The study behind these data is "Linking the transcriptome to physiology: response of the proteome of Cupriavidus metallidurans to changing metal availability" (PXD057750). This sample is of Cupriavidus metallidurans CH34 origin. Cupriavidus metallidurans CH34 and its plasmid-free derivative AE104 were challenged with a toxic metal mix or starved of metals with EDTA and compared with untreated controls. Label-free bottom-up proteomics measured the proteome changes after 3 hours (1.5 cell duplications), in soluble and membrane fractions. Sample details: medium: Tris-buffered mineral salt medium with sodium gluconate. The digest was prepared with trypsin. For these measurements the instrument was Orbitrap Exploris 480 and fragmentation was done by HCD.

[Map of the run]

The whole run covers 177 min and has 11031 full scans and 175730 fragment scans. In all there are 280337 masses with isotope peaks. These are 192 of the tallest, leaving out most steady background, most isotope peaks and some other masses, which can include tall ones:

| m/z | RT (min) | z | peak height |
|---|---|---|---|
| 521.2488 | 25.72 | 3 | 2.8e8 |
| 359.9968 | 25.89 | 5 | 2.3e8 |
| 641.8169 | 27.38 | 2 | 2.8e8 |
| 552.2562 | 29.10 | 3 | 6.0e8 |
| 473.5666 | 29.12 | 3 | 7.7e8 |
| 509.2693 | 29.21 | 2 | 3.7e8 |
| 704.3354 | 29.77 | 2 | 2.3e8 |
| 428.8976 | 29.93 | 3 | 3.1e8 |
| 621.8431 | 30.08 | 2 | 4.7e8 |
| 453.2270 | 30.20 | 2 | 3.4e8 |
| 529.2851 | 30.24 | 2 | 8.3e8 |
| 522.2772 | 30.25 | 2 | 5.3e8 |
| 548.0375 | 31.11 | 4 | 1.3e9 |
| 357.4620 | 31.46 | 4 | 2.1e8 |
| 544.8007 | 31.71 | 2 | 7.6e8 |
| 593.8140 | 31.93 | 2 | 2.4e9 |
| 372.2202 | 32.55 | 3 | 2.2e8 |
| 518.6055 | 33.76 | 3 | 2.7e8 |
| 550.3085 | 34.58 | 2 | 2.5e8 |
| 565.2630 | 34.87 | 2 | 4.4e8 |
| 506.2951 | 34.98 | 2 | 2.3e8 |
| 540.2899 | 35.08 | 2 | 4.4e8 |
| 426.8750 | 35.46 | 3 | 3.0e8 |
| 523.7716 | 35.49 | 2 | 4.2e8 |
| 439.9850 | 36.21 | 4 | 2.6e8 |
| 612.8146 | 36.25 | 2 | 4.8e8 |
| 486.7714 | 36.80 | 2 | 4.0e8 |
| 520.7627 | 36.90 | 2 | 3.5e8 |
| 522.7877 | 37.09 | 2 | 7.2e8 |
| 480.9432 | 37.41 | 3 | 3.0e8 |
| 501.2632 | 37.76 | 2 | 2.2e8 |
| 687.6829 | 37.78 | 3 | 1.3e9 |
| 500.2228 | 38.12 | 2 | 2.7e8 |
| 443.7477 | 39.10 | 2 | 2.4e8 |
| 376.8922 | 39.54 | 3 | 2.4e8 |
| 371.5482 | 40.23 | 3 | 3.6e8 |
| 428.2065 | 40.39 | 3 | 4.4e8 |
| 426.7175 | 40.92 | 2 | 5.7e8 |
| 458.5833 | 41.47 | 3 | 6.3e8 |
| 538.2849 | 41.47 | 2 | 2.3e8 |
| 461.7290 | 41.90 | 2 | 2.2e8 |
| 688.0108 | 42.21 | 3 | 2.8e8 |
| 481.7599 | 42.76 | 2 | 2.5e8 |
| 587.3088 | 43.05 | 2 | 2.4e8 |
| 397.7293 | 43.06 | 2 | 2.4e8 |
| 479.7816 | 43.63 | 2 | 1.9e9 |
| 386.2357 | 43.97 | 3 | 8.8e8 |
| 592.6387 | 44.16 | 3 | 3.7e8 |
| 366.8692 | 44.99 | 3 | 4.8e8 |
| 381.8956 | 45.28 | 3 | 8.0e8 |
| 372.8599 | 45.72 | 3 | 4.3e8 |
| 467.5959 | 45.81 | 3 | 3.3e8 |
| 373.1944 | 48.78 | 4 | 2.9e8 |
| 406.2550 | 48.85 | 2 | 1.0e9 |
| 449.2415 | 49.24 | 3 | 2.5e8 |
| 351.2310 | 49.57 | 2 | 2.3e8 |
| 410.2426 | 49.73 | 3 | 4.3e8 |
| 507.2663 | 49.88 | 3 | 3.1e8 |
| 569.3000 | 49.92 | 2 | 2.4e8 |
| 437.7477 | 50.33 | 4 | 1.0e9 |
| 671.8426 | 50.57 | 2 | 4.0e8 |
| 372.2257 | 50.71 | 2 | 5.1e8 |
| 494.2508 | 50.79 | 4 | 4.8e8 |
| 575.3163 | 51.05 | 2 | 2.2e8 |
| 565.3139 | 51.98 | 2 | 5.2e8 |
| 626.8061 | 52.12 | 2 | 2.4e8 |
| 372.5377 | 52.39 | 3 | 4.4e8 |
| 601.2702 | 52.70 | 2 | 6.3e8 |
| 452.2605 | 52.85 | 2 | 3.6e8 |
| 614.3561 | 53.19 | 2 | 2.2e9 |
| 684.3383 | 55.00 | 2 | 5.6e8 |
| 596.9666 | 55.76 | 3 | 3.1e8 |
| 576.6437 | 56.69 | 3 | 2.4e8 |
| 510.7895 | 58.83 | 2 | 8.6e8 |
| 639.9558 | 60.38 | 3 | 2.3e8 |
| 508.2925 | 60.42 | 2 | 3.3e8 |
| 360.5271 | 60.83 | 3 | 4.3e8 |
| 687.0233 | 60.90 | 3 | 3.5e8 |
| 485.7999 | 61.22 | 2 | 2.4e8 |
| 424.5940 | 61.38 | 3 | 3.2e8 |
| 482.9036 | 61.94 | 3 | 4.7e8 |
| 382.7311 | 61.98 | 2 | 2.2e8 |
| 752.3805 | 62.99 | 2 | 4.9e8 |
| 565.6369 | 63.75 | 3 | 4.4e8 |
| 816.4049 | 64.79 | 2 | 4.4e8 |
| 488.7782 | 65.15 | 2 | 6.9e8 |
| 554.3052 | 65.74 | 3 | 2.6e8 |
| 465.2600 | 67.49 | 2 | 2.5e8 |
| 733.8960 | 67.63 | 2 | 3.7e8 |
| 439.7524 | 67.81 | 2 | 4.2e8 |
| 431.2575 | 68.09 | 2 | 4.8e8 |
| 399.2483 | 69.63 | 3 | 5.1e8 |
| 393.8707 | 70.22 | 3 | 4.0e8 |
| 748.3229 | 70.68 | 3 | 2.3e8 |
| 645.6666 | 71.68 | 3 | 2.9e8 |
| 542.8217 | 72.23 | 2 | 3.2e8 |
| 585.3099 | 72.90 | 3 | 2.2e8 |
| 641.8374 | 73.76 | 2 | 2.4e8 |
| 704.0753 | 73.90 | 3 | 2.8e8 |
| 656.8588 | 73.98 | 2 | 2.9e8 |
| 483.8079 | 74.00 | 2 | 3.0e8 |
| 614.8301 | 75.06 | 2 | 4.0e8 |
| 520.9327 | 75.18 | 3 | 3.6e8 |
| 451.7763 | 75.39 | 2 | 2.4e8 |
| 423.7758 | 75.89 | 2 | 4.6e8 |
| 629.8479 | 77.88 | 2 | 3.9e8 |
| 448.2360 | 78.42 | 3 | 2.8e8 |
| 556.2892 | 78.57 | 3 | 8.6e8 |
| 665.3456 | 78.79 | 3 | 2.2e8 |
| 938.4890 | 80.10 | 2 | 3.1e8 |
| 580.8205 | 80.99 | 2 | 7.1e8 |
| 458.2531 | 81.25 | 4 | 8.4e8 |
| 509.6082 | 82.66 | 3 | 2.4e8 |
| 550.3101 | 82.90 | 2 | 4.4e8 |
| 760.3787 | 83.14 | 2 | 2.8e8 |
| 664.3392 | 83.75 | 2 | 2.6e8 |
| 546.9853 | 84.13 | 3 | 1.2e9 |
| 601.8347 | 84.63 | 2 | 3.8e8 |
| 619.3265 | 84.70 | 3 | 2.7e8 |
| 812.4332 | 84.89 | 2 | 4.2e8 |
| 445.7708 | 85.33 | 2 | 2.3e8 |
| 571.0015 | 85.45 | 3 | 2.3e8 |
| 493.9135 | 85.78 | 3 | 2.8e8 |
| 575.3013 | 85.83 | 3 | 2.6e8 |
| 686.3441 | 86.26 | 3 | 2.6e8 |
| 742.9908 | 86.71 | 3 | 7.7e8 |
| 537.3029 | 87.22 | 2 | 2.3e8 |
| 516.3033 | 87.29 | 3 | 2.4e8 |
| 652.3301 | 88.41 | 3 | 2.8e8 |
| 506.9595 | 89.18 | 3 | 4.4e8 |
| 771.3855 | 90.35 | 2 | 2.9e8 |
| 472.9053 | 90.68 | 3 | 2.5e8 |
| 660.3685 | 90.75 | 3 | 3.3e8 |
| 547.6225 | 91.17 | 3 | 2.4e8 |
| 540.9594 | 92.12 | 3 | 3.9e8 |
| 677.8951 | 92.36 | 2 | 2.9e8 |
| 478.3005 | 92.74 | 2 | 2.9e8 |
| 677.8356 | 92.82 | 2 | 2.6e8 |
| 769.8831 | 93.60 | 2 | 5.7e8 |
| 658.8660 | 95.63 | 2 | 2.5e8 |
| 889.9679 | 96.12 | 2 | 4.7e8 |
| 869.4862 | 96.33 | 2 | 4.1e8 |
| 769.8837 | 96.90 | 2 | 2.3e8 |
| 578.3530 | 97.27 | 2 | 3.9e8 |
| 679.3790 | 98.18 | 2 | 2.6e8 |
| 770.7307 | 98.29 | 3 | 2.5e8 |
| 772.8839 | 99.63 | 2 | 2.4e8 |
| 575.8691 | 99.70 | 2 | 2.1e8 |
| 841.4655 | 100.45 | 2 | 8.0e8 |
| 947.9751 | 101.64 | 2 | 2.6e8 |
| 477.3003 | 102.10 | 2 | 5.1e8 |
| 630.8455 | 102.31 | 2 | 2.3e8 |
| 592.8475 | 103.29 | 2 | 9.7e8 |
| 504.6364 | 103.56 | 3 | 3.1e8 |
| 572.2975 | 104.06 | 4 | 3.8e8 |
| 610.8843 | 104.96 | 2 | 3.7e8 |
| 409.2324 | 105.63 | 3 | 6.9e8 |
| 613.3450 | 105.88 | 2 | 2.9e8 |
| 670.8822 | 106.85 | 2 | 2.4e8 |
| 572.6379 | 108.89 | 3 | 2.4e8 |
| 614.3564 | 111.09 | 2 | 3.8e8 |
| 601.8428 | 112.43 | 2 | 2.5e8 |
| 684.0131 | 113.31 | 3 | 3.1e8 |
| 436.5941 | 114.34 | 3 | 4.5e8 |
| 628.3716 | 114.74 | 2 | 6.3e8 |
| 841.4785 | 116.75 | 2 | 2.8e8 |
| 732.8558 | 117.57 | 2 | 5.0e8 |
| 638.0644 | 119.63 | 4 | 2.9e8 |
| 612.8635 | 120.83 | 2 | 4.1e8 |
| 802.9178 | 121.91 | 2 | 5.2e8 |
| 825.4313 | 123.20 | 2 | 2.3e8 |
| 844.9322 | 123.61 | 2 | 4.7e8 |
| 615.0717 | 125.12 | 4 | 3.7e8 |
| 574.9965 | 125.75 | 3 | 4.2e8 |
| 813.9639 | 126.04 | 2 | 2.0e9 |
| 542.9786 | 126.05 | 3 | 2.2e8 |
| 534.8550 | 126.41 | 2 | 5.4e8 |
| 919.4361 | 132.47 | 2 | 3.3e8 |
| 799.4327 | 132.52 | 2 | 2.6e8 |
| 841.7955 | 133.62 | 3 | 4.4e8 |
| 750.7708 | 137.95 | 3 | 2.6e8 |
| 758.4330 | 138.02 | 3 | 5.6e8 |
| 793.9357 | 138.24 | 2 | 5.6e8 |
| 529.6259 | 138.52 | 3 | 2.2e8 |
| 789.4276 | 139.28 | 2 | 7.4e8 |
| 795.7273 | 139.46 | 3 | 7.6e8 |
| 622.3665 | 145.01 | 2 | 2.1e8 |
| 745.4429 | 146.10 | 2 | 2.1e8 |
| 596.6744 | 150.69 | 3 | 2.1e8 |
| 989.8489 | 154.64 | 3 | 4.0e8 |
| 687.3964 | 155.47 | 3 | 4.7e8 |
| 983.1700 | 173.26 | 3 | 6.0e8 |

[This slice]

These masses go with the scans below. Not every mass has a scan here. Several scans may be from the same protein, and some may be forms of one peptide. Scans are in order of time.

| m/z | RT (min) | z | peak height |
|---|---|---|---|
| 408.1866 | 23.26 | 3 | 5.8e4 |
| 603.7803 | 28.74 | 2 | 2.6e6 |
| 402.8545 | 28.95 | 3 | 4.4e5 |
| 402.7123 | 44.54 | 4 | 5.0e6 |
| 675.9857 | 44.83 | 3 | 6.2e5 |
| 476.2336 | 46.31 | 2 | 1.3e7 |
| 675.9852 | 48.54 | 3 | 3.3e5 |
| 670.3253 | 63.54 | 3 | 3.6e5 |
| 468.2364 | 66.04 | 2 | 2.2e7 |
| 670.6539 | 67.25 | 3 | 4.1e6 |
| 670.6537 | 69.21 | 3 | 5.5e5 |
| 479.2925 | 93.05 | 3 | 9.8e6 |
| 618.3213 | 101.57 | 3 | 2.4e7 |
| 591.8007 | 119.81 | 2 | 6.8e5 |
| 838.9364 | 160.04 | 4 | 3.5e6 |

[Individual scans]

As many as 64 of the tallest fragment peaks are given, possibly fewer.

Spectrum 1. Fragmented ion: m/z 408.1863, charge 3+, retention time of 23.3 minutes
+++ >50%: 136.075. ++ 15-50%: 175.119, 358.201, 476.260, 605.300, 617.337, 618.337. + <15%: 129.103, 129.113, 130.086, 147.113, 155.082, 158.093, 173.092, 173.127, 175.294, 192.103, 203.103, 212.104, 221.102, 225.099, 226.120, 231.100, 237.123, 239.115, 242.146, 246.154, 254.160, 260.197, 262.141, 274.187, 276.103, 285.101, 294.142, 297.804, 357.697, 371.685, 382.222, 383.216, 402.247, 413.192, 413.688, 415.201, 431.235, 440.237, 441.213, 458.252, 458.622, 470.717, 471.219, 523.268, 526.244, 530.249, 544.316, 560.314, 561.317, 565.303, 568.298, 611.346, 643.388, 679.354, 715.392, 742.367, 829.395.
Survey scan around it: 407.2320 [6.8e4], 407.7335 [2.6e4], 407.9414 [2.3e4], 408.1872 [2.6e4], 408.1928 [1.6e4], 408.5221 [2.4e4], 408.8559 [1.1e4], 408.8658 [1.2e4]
Putative peptide: YTESHEW(ox)VR (highly likely, 90%)
Source protein: Glycine cleavage system H protein (gcvH, Q1LHM3)
Peak labels: 129.113 is Imm-R | 136.075 is Imm-Y | 158.093 is y1-NH3+ | 175.119 is y1+ | 237.123 is a2+ | 274.187 is y2+ | 371.685 is y5++ | 415.201 is y6++ | 458.252 is y3-H2O+ | 470.717 is y7-H2O++ | 471.219 is y7-H2O++ M+1 | 476.260 is y3+ | 530.249 is y8++ | 605.300 is y4+ | 742.367 is y5+ | 829.395 is y6+

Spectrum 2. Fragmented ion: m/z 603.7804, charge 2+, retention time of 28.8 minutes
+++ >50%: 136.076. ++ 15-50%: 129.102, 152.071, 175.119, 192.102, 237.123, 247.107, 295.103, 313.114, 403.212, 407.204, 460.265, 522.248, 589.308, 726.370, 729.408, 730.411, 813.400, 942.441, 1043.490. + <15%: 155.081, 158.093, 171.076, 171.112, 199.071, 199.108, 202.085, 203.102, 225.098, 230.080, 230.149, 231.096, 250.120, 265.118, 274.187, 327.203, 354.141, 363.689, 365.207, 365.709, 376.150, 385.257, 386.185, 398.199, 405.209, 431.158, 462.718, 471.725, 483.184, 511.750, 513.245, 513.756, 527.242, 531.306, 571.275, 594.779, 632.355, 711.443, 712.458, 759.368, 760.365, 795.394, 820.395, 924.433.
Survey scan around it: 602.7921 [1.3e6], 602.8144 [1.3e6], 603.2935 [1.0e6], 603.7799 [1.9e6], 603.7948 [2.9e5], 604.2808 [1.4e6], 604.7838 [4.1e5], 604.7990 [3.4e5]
Against scan 1, the neutral mass is about 15.99 Da lighter. Recurring here: scan 1's y1+ and y2+. Shifted by that mass, divided by the ion's charge: scan 1's y3+ to 460.265, y4+ to 589.308, y5+ to 726.370, y5++ to 363.689, y6+ to 813.400.
Putative peptide: YTESHEWVR (almost certain, 99%)
Source protein: Glycine cleavage system H protein (gcvH, Q1LHM3)
Peak labels: 136.076 is Imm-Y | 158.093 is y1-NH3+ | 175.119 is y1+ | 203.102 is int. TE-CO | 225.098 is int. SH | 231.096 is int. TE | 237.123 is a2+ | 247.107 is b2-H2O+ | 265.118 is b2+ | 274.187 is y2+ | 354.141 is int. ESH | 363.689 is y5++ | 376.150 is b3-H2O+ | 398.199 is y6-H2O++ | 407.204 is y6++ | 460.265 is y3+ | 462.718 is y7-H2O++ | 471.725 is y7++ | 483.184 is int. ESHE | 513.245 is y8-H2O++ | 522.248 is y8++ | 589.308 is y4+ | 594.779 is p-H2O++ | 726.370 is y5+ | 795.394 is y6-H2O+ | 813.400 is y6+ | 924.433 is y7-H2O+ | 942.441 is y7+ | 1043.490 is y8+

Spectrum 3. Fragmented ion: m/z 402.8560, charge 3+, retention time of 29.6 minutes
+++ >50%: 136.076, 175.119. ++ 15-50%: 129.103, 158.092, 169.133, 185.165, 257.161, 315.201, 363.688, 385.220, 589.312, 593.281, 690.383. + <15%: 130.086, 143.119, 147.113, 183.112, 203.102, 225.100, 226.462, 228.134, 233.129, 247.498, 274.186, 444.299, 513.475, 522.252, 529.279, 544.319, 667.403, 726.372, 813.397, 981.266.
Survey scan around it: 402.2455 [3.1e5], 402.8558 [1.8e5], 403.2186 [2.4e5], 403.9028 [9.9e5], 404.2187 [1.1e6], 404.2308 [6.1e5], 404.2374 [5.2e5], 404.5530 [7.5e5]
Same neutral mass as scan 2, in a different charge state. Recurring here: that scan's y1+, y2+, y4+, y5+, y5++, y6+ and y8++.
Putative peptide: YTESHEWVR (almost certain, 99%)
Source protein: Glycine cleavage system H protein (gcvH, Q1LHM3)
Peak labels: 136.076 is Imm-Y | 158.092 is y1-NH3+ | 175.119 is y1+ | 225.100 is int. SH | 257.161 is y2-NH3+ | 274.186 is y2+ | 363.688 is y5++ | 522.252 is y8++ | 589.312 is y4+ | 726.372 is y5+ | 813.397 is y6+

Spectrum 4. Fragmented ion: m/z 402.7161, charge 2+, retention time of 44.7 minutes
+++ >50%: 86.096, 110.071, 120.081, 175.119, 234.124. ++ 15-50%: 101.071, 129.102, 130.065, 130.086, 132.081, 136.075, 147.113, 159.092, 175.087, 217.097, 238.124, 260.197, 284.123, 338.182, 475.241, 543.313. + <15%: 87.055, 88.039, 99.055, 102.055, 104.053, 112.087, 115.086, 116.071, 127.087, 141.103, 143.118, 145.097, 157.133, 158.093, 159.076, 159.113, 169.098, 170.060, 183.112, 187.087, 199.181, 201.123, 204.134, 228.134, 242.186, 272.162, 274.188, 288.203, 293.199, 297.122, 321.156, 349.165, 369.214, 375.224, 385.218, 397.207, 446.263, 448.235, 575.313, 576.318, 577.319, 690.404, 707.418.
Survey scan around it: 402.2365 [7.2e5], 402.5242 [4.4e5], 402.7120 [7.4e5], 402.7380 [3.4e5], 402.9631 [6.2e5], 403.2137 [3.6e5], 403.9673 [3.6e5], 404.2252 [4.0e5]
Putative peptide: NFPADLK (highly likely, 90%)
Source protein: Glycine cleavage system H protein (gcvH, Q1LHM3)
Peak labels: 86.096 is Imm-L/I | 87.055 is a1+ | 88.039 is Imm-D | 120.081 is Imm-F | 129.102 is y1-H2O+ | 130.086 is y1-NH3+ | 147.113 is y1+ | 234.124 is a2+ | 242.186 is y2-H2O+ | 260.197 is y2+ | 272.162 is y5++ | 284.123 is int. PAD | 375.224 is y3+ | 397.207 is int. PADL | 446.263 is y4+ | 543.313 is y5+

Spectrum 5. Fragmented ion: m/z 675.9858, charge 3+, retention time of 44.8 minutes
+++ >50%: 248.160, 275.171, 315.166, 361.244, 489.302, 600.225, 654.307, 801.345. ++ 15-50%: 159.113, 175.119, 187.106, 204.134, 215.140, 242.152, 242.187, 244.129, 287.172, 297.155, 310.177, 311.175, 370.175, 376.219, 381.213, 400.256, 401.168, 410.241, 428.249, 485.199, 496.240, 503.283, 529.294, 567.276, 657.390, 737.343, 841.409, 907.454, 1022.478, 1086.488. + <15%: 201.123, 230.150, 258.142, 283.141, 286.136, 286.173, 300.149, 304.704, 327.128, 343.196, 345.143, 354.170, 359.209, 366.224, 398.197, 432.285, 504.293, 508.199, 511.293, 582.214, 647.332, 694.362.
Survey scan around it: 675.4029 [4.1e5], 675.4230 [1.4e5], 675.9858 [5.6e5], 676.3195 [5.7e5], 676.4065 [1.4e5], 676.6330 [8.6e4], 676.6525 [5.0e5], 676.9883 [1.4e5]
Putative peptide: LKPANSDDVN(deam)GLM(ox)SADAYK (highly likely, 90%)
Source protein: Glycine cleavage system H protein (gcvH, Q1LHM3)
Peak labels: 242.187 is b2+ | 310.177 is y2+ | 381.213 is y3+ | 496.240 is y4+ | 567.276 is y5+ | 654.307 is y6+ | 737.343 is y7-CH4SO+ | 801.345 is y7+ | 841.409 is b8+ | 907.454 is y9-CH4SO+ | 1022.478 is y10-CH4SO+ | 1086.488 is y10+

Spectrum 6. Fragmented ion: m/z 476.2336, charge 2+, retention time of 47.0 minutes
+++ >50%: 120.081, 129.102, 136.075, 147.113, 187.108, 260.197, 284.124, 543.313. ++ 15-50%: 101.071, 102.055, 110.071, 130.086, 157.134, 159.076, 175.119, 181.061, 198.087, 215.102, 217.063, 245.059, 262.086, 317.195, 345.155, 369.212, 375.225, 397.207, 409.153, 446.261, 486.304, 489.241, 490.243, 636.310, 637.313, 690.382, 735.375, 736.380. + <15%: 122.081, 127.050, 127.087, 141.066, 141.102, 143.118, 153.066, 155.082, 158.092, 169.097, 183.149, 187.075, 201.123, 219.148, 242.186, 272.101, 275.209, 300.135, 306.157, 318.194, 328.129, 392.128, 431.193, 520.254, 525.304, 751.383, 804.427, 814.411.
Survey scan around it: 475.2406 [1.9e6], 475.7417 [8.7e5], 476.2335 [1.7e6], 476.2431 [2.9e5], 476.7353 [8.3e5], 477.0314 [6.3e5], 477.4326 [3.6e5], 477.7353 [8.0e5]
Against scan 4, this peptide measures about 147.04 Da heavier. Recurring here: that scan's y1+, y2+, y3+, y4+ and y5+.
Putative peptide: M(ox)NFPADLK (almost certain, 99%)
Source protein: Glycine cleavage system H protein (gcvH, Q1LHM3)
Peak labels: 120.081 is Imm-F | 129.102 is y1-H2O+ | 130.086 is y1-NH3+ | 147.113 is y1+ | 198.087 is b2-CH4SO+ | 242.186 is y2-H2O+ | 245.059 is b2-NH3+ | 260.197 is y2+ | 262.086 is b2+ | 284.124 is int. PAD | 345.155 is b3-CH4SO+ | 375.225 is y3+ | 392.128 is b3-NH3+ | 397.207 is int. PADL | 409.153 is b3+ | 431.193 is int. FPAD | 446.261 is y4+ | 525.304 is y5-H2O+ | 543.313 is y5+ | 690.382 is y6+ | 804.427 is y7+

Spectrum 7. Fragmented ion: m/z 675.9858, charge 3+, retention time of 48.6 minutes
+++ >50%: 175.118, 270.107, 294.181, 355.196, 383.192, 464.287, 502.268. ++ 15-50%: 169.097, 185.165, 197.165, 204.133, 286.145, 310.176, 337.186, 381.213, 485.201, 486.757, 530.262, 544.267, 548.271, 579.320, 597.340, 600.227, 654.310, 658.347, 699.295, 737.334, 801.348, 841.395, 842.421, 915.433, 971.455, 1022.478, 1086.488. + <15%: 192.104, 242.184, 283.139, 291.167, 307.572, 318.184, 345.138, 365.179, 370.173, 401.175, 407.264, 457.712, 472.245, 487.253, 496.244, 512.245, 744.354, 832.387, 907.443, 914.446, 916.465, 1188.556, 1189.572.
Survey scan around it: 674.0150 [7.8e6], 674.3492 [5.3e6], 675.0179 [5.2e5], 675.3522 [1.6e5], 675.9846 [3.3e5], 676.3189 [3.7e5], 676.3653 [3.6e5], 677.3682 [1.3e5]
Same precursor as scan 5, but 4 min later. Recurring here: scan 5's b2+, b8+, y2+, y3+, y4+, y6+, y7+ and y10+.
Putative peptide: LKPANSDDVN(deam)GLM(ox)SADAYK (highly likely, 90%)
Source protein: Glycine cleavage system H protein (gcvH, Q1LHM3)
Peak labels: 242.184 is b2+ | 310.176 is y2+ | 381.213 is y3+ | 401.175 is y7++ | 457.712 is y8++ | 496.244 is y4+ | 654.310 is y6+ | 699.295 is y13-H2O++ | 801.348 is y7+ | 841.395 is b8+ | 914.446 is y8+ | 971.455 is y9+ | 1022.478 is y10-CH4SO+ | 1086.488 is y10+

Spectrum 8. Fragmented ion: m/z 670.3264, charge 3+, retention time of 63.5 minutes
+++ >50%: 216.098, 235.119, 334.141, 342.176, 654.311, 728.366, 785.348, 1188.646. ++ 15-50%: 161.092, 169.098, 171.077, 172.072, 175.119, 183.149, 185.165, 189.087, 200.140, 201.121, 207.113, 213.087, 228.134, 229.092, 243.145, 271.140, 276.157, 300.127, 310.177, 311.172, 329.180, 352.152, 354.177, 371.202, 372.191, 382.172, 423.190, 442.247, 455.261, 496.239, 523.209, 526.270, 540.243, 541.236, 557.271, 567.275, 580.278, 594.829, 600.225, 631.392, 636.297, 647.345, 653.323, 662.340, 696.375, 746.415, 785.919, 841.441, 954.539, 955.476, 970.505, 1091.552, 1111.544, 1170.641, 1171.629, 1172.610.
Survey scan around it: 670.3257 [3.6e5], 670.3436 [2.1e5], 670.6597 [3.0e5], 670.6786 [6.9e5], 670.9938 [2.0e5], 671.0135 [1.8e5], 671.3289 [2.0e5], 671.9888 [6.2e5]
Against scan 5, this peptide measures about 16.98 Da lighter. The peaks in common include that scan's y2+, y4+, y5+ and y6+.
Putative peptide: LKPANSDDVNGLMSADAYK (highly likely, 90%)
Source protein: Glycine cleavage system H protein (gcvH, Q1LHM3)
Peak labels: 310.177 is y2+ | 496.239 is y4+ | 567.275 is y5+ | 636.297 is y6-H2O+ | 654.311 is y6+ | 785.348 is y7+ | 1111.544 is b11+

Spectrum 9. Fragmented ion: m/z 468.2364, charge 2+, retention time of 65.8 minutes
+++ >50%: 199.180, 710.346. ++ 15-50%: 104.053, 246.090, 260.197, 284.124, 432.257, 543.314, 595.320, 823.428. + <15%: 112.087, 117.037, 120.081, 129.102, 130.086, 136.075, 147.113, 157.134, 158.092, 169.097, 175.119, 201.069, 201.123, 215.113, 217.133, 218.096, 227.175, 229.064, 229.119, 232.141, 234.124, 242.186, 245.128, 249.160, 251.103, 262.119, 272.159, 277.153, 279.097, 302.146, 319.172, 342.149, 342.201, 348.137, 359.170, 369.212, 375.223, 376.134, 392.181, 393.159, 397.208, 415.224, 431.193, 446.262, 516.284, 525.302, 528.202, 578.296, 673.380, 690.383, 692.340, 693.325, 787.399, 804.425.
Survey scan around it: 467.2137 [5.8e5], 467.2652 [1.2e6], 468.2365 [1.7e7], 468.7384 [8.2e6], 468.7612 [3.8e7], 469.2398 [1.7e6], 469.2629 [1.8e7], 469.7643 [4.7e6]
Relative to scan 6, this peptide measures about 15.99 Da lighter. The peaks in common include that scan's y1+, y2+, y3+, y4+, y5+, y6+ and y7+. Shifted by that mass: scan 6's b2+ to 246.090, b3+ to 393.159.
Putative peptide: MNFPADLK (almost certain, 99%)
Source protein: Glycine cleavage system H protein (gcvH, Q1LHM3)
Peak labels: 104.053 is Imm-M | 120.081 is Imm-F | 129.102 is y1-H2O+ | 130.086 is y1-NH3+ | 147.113 is y1+ | 218.096 is a2+ | 229.064 is b2-NH3+ | 242.186 is y2-H2O+ | 246.090 is b2+ | 260.197 is y2+ | 272.159 is y5++ | 284.124 is int. PAD | 359.170 is int. NFP | 375.223 is y3+ | 376.134 is b3-NH3+ | 393.159 is b3+ | 397.208 is int. PADL | 431.193 is int. FPAD | 446.262 is y4+ | 525.302 is y5-H2O+ | 543.314 is y5+ | 690.383 is y6+ | 787.399 is y7-NH3+ | 804.425 is y7+
Probable second peptide in the scan: LLDYLSGR [z=2] - 175.119 is y1+ | 227.175 is b2+ | 232.141 is y2+ | 319.172 is y3+ | 342.201 is b3+ | 432.257 is y4+ | 595.320 is y5+ | 710.346 is y6+ | 823.428 is y7+

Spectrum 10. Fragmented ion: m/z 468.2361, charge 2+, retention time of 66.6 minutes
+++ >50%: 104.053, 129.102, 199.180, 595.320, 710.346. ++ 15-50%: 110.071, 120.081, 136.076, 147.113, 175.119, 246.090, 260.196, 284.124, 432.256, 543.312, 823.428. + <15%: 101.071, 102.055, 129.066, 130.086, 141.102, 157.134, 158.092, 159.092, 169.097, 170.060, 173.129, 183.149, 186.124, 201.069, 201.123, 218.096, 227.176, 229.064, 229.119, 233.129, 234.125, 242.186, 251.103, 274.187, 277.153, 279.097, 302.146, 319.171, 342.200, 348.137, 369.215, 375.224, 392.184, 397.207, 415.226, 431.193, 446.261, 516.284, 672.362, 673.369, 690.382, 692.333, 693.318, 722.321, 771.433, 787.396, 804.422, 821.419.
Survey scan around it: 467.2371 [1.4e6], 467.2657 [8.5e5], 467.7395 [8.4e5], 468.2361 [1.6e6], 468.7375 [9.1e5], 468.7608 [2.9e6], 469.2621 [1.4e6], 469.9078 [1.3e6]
The same precursor as scan 9. Recurring here: that scan's b2+, y1+, y2+, y3+, y4+, y5+, y6+ and y7+.
Putative peptide: MNFPADLK (almost certain, 99%)
Source protein: Glycine cleavage system H protein (gcvH, Q1LHM3)
Peak labels: 104.053 is Imm-M | 120.081 is Imm-F | 129.102 is y1-H2O+ | 130.086 is y1-NH3+ | 147.113 is y1+ | 218.096 is a2+ | 229.064 is b2-NH3+ | 242.186 is y2-H2O+ | 246.090 is b2+ | 260.196 is y2+ | 284.124 is int. PAD | 375.224 is y3+ | 397.207 is int. PADL | 431.193 is int. FPAD | 446.261 is y4+ | 543.312 is y5+ | 690.382 is y6+ | 787.396 is y7-NH3+ | 804.422 is y7+
Probable second peptide in the scan: LLDYLSGR [z=2] - 175.119 is y1+ | 227.176 is b2+ | 319.171 is y3+ | 342.200 is b3+ | 432.256 is y4+ | 595.320 is y5+ | 710.346 is y6+ | 823.428 is y7+

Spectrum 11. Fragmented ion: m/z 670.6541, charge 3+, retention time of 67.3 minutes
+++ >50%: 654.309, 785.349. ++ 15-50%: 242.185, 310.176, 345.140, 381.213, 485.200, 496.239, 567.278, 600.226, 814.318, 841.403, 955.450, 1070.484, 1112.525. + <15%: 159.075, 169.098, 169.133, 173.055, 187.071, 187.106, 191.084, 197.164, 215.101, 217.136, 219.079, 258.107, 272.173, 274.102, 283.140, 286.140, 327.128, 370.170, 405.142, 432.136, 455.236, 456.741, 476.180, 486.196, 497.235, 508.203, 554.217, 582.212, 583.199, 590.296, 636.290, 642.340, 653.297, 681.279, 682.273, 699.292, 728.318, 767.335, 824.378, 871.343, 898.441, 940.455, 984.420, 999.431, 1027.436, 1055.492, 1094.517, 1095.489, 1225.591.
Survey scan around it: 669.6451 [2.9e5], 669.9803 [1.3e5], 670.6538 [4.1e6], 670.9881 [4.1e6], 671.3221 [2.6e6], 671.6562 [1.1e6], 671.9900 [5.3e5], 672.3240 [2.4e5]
Compared with scan 8, this peptide measures about 0.98 Da heavier. The peaks in common include that scan's y2+, y4+, y5+, y6+ and y7+. Moved by the same mass: scan 8's b11+ to 1112.525.
Putative peptide: LKPANSDDVN(deam)GLMSADAYK (almost certain, 99%)
Source protein: Glycine cleavage system H protein (gcvH, Q1LHM3)
Peak labels: 159.075 is int. SA | 169.098 is int. PA | 173.055 is int. N(deam)G | 187.071 is int. AD | 187.106 is int. DV-CO | 191.084 is int. MS-CO | 215.101 is int. DV | 219.079 is int. MS | 242.185 is b2+ | 258.107 is int. ADA | 274.102 is int. SAD | 283.140 is int. PAN | 286.140 is int. N(deam)GL | 310.176 is y2+ | 345.140 is int. SADA | 370.170 is int. PANS | 381.213 is y3+ | 405.142 is int. MSAD | 432.136 is int. NSDD | 485.200 is int. PANSD | 496.239 is y4+ | 567.278 is y5+ | 600.226 is int. PANSDD | 636.290 is y6-H2O+ | 654.309 is y6+ | 767.335 is y7-H2O+ | 785.349 is y7+ | 824.378 is b8-NH3+ | 841.403 is b8+ | 898.441 is y8+ | 955.450 is y9+ | 1055.492 is b10+ | 1070.484 is y10+ | 1094.517 is b11-H2O+ | 1095.489 is b11-NH3+ | 1112.525 is b11+ | 1225.591 is b12+

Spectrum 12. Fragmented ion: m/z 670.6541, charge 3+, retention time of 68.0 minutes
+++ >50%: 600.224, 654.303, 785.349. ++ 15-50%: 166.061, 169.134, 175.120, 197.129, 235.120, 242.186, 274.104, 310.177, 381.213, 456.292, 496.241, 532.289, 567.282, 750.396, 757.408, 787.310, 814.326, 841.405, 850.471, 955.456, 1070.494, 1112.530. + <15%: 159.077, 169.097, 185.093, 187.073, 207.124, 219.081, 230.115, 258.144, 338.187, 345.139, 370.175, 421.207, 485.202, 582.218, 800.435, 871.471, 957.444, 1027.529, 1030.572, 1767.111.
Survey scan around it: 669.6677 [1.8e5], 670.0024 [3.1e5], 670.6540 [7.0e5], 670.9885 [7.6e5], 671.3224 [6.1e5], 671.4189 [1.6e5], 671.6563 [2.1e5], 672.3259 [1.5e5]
Same precursor as scan 11. Shared peaks include scan 11's y2+, y3+, y4+, y5+, y6+, y7+, y9+ and y10+.
Putative peptide: LKPANSDDVN(deam)GLMSADAYK (highly likely, 90%)
Source protein: Glycine cleavage system H protein (gcvH, Q1LHM3)
Peak labels: 159.077 is int. SA | 169.097 is int. PA | 187.073 is int. AD | 197.129 is b4-NH3++ | 219.081 is int. MS | 242.186 is b2+ | 274.104 is int. SAD | 310.177 is y2+ | 345.139 is int. SADA | 370.175 is int. PANS | 381.213 is y3+ | 421.207 is b8++ | 485.202 is int. PANSD | 496.241 is y4+ | 567.282 is y5+ | 600.224 is int. PANSDD | 654.303 is y6+ | 785.349 is y7+ | 841.405 is b8+ | 955.456 is y9+ | 1070.494 is y10+ | 1112.530 is b11+

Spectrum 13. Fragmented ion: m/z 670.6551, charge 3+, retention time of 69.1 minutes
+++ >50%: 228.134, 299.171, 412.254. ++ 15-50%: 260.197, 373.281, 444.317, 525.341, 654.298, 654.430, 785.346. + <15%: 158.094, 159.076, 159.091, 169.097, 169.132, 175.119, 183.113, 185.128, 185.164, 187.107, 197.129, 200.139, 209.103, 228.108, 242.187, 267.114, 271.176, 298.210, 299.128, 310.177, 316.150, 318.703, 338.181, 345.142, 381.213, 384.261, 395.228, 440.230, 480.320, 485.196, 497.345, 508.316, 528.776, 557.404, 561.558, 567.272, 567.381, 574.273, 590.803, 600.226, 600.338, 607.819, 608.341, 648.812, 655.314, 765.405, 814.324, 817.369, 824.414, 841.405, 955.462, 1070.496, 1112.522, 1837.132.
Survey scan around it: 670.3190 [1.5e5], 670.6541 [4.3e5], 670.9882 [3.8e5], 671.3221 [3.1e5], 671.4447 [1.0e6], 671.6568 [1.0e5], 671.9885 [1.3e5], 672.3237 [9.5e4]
The same precursor as scan 11, but 2 min later. Shared peaks include scan 11's b11+, y2+, y3+, y5+, y6+, y7+, y9+ and y10+.
Putative peptide: LKPANSDDVN(deam)GLMSADAYK (highly likely, 90%)
Source protein: Glycine cleavage system H protein (gcvH, Q1LHM3)
Peak labels: 197.129 is b4-NH3++ | 242.187 is b2+ | 310.177 is y2+ | 381.213 is y3+ | 567.272 is y5+ | 654.298 is y6+ | 785.346 is y7+ | 841.405 is b8+ | 955.462 is y9+ | 1070.496 is y10+ | 1112.522 is b11+

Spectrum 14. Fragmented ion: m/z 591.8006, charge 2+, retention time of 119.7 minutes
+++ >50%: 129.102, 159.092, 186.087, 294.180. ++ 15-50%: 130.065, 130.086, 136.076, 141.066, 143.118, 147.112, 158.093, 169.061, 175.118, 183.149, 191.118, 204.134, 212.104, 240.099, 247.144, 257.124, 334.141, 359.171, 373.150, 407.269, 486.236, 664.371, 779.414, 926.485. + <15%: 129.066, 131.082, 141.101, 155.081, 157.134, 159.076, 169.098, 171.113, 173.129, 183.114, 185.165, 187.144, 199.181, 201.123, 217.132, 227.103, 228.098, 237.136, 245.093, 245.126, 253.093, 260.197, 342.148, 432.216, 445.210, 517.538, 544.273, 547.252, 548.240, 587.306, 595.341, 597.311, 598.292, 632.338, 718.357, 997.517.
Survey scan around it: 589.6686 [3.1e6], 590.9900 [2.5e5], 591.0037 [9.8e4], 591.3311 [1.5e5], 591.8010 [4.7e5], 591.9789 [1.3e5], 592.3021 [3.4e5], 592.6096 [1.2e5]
Putative peptide: ANAFDAWLFK (almost certain, 99%)
Source protein: Glycine cleavage system H protein (gcvH, Q1LHM3)
Peak labels: 129.102 is y1-H2O+ | 130.086 is y1-NH3+ | 147.112 is y1+ | 158.093 is a2+ | 159.092 is Imm-W | 169.061 is b2-NH3+ | 186.087 is b2+ | 240.099 is b3-NH3+ | 257.124 is b3+ | 294.180 is y2+ | 334.141 is int. AFD | 373.150 is int. DAW | 407.269 is y3+ | 486.236 is int. DAWL | 664.371 is y5+ | 779.414 is y6+ | 926.485 is y7+ | 997.517 is y8+

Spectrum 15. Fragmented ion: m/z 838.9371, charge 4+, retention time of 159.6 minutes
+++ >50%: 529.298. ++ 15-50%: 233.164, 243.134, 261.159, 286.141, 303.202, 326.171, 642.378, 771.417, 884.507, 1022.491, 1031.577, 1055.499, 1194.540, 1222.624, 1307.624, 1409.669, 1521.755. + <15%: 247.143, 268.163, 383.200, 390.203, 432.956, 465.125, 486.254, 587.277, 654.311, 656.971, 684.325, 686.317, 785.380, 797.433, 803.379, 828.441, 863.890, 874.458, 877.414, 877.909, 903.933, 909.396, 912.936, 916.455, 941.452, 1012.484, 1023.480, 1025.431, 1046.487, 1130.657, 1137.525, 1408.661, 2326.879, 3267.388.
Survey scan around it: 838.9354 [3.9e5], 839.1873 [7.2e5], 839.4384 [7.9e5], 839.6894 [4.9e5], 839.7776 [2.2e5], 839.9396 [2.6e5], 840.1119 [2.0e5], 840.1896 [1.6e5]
Putative peptide: VESDGTLTIGITDHAQDALGDIVFLELPEVGK (highly likely, 90%)
Source protein: Glycine cleavage system H protein (gcvH, Q1LHM3)
Peak labels: 233.164 is int. FL-CO | 243.134 is int. LE | 247.143 is int. VF | 261.159 is int. FL | 286.141 is int. LGD | 303.202 is y3+ | 326.171 is int. PEV | 390.203 is int. FLE | 529.298 is y5+ | 642.378 is y6+ | 684.325 is b7-H2O+ | 771.417 is y7+ | 803.379 is b8+ | 877.414 is b17++ | 877.909 is b17++ M+1 | 884.507 is y8+ | 903.933 is b18-H2O++ | 912.936 is b18++ | 916.455 is b9+ | 1031.577 is y9+ | 1046.487 is b21-H2O++ | 1055.499 is b21++ | 1130.657 is y10+

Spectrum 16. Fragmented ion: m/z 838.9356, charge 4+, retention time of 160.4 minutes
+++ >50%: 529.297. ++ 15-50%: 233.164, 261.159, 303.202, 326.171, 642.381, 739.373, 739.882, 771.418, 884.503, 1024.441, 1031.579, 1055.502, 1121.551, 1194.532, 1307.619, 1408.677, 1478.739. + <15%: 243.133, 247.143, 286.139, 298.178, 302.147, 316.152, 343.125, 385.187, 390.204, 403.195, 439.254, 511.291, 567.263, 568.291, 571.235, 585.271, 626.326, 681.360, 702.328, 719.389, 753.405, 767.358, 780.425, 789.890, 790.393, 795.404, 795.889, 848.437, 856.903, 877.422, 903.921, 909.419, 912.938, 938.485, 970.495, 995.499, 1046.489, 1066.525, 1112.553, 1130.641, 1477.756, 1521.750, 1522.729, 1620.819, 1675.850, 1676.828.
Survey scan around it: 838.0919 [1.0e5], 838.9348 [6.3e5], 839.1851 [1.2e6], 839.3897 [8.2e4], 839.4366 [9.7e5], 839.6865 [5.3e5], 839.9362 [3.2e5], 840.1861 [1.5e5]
Same precursor as scan 15. Shared peaks include scan 15's b21++, y3+, y5+, y6+, y7+, y8+, y9+ and y10+.
Putative peptide: VESDGTLTIGITDHAQDALGDIVFLELPEVGK (highly likely, 90%)
Source protein: Glycine cleavage system H protein (gcvH, Q1LHM3)
Peak labels: 233.164 is int. FL-CO | 243.133 is int. LE | 247.143 is int. VF | 261.159 is int. FL | 286.139 is int. LGD | 303.202 is y3+ | 316.152 is b3+ | 326.171 is int. PEV | 390.204 is int. FLE | 439.254 is int. LPEV | 511.291 is y5-H2O+ | 529.297 is y5+ | 571.235 is b6-H2O+ | 642.381 is y6+ | 702.328 is b7+ | 753.405 is y7-H2O+ | 771.418 is y7+ | 877.422 is b17++ | 884.503 is y8+ | 903.921 is b18-H2O++ | 912.938 is b18++ | 1031.579 is y9+ | 1046.489 is b21-H2O++ | 1055.502 is b21++ | 1130.641 is y10+

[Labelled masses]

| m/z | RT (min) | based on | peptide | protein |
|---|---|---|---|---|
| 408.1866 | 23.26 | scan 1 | YTESHEW(ox)VR | gcvH |
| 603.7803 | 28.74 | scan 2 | YTESHEWVR | gcvH |
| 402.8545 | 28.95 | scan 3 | YTESHEWVR | gcvH |
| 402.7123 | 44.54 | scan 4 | NFPADLK | gcvH |
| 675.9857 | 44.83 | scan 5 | LKPANSDDVN(deam)GLM(ox)SADAYK | gcvH |
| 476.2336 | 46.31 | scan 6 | M(ox)NFPADLK | gcvH |
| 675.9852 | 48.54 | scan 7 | LKPANSDDVN(deam)GLM(ox)SADAYK | gcvH |
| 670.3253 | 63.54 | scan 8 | LKPANSDDVNGLMSADAYK | gcvH |
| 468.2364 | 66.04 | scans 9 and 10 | MNFPADLK | gcvH |
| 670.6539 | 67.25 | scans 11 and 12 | LKPANSDDVN(deam)GLMSADAYK | gcvH |
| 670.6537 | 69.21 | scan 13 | LKPANSDDVN(deam)GLMSADAYK | gcvH |
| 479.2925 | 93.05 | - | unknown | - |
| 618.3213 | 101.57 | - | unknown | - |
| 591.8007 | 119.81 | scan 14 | ANAFDAWLFK | gcvH |
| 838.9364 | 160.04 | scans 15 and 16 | VESDGTLTIGITDHAQDALGDIVFLELPEVGK | gcvH |

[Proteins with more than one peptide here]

- Scans 1, 2, 3, 4, 5, 6, 7, 8, 9, 10, 11, 12, 13, 14, 15 and 16: 6 peptides of Glycine cleavage system H protein (gcvH, Q1LHM3). These scans cover residues 1-49 and 93-121 of its 126 residues.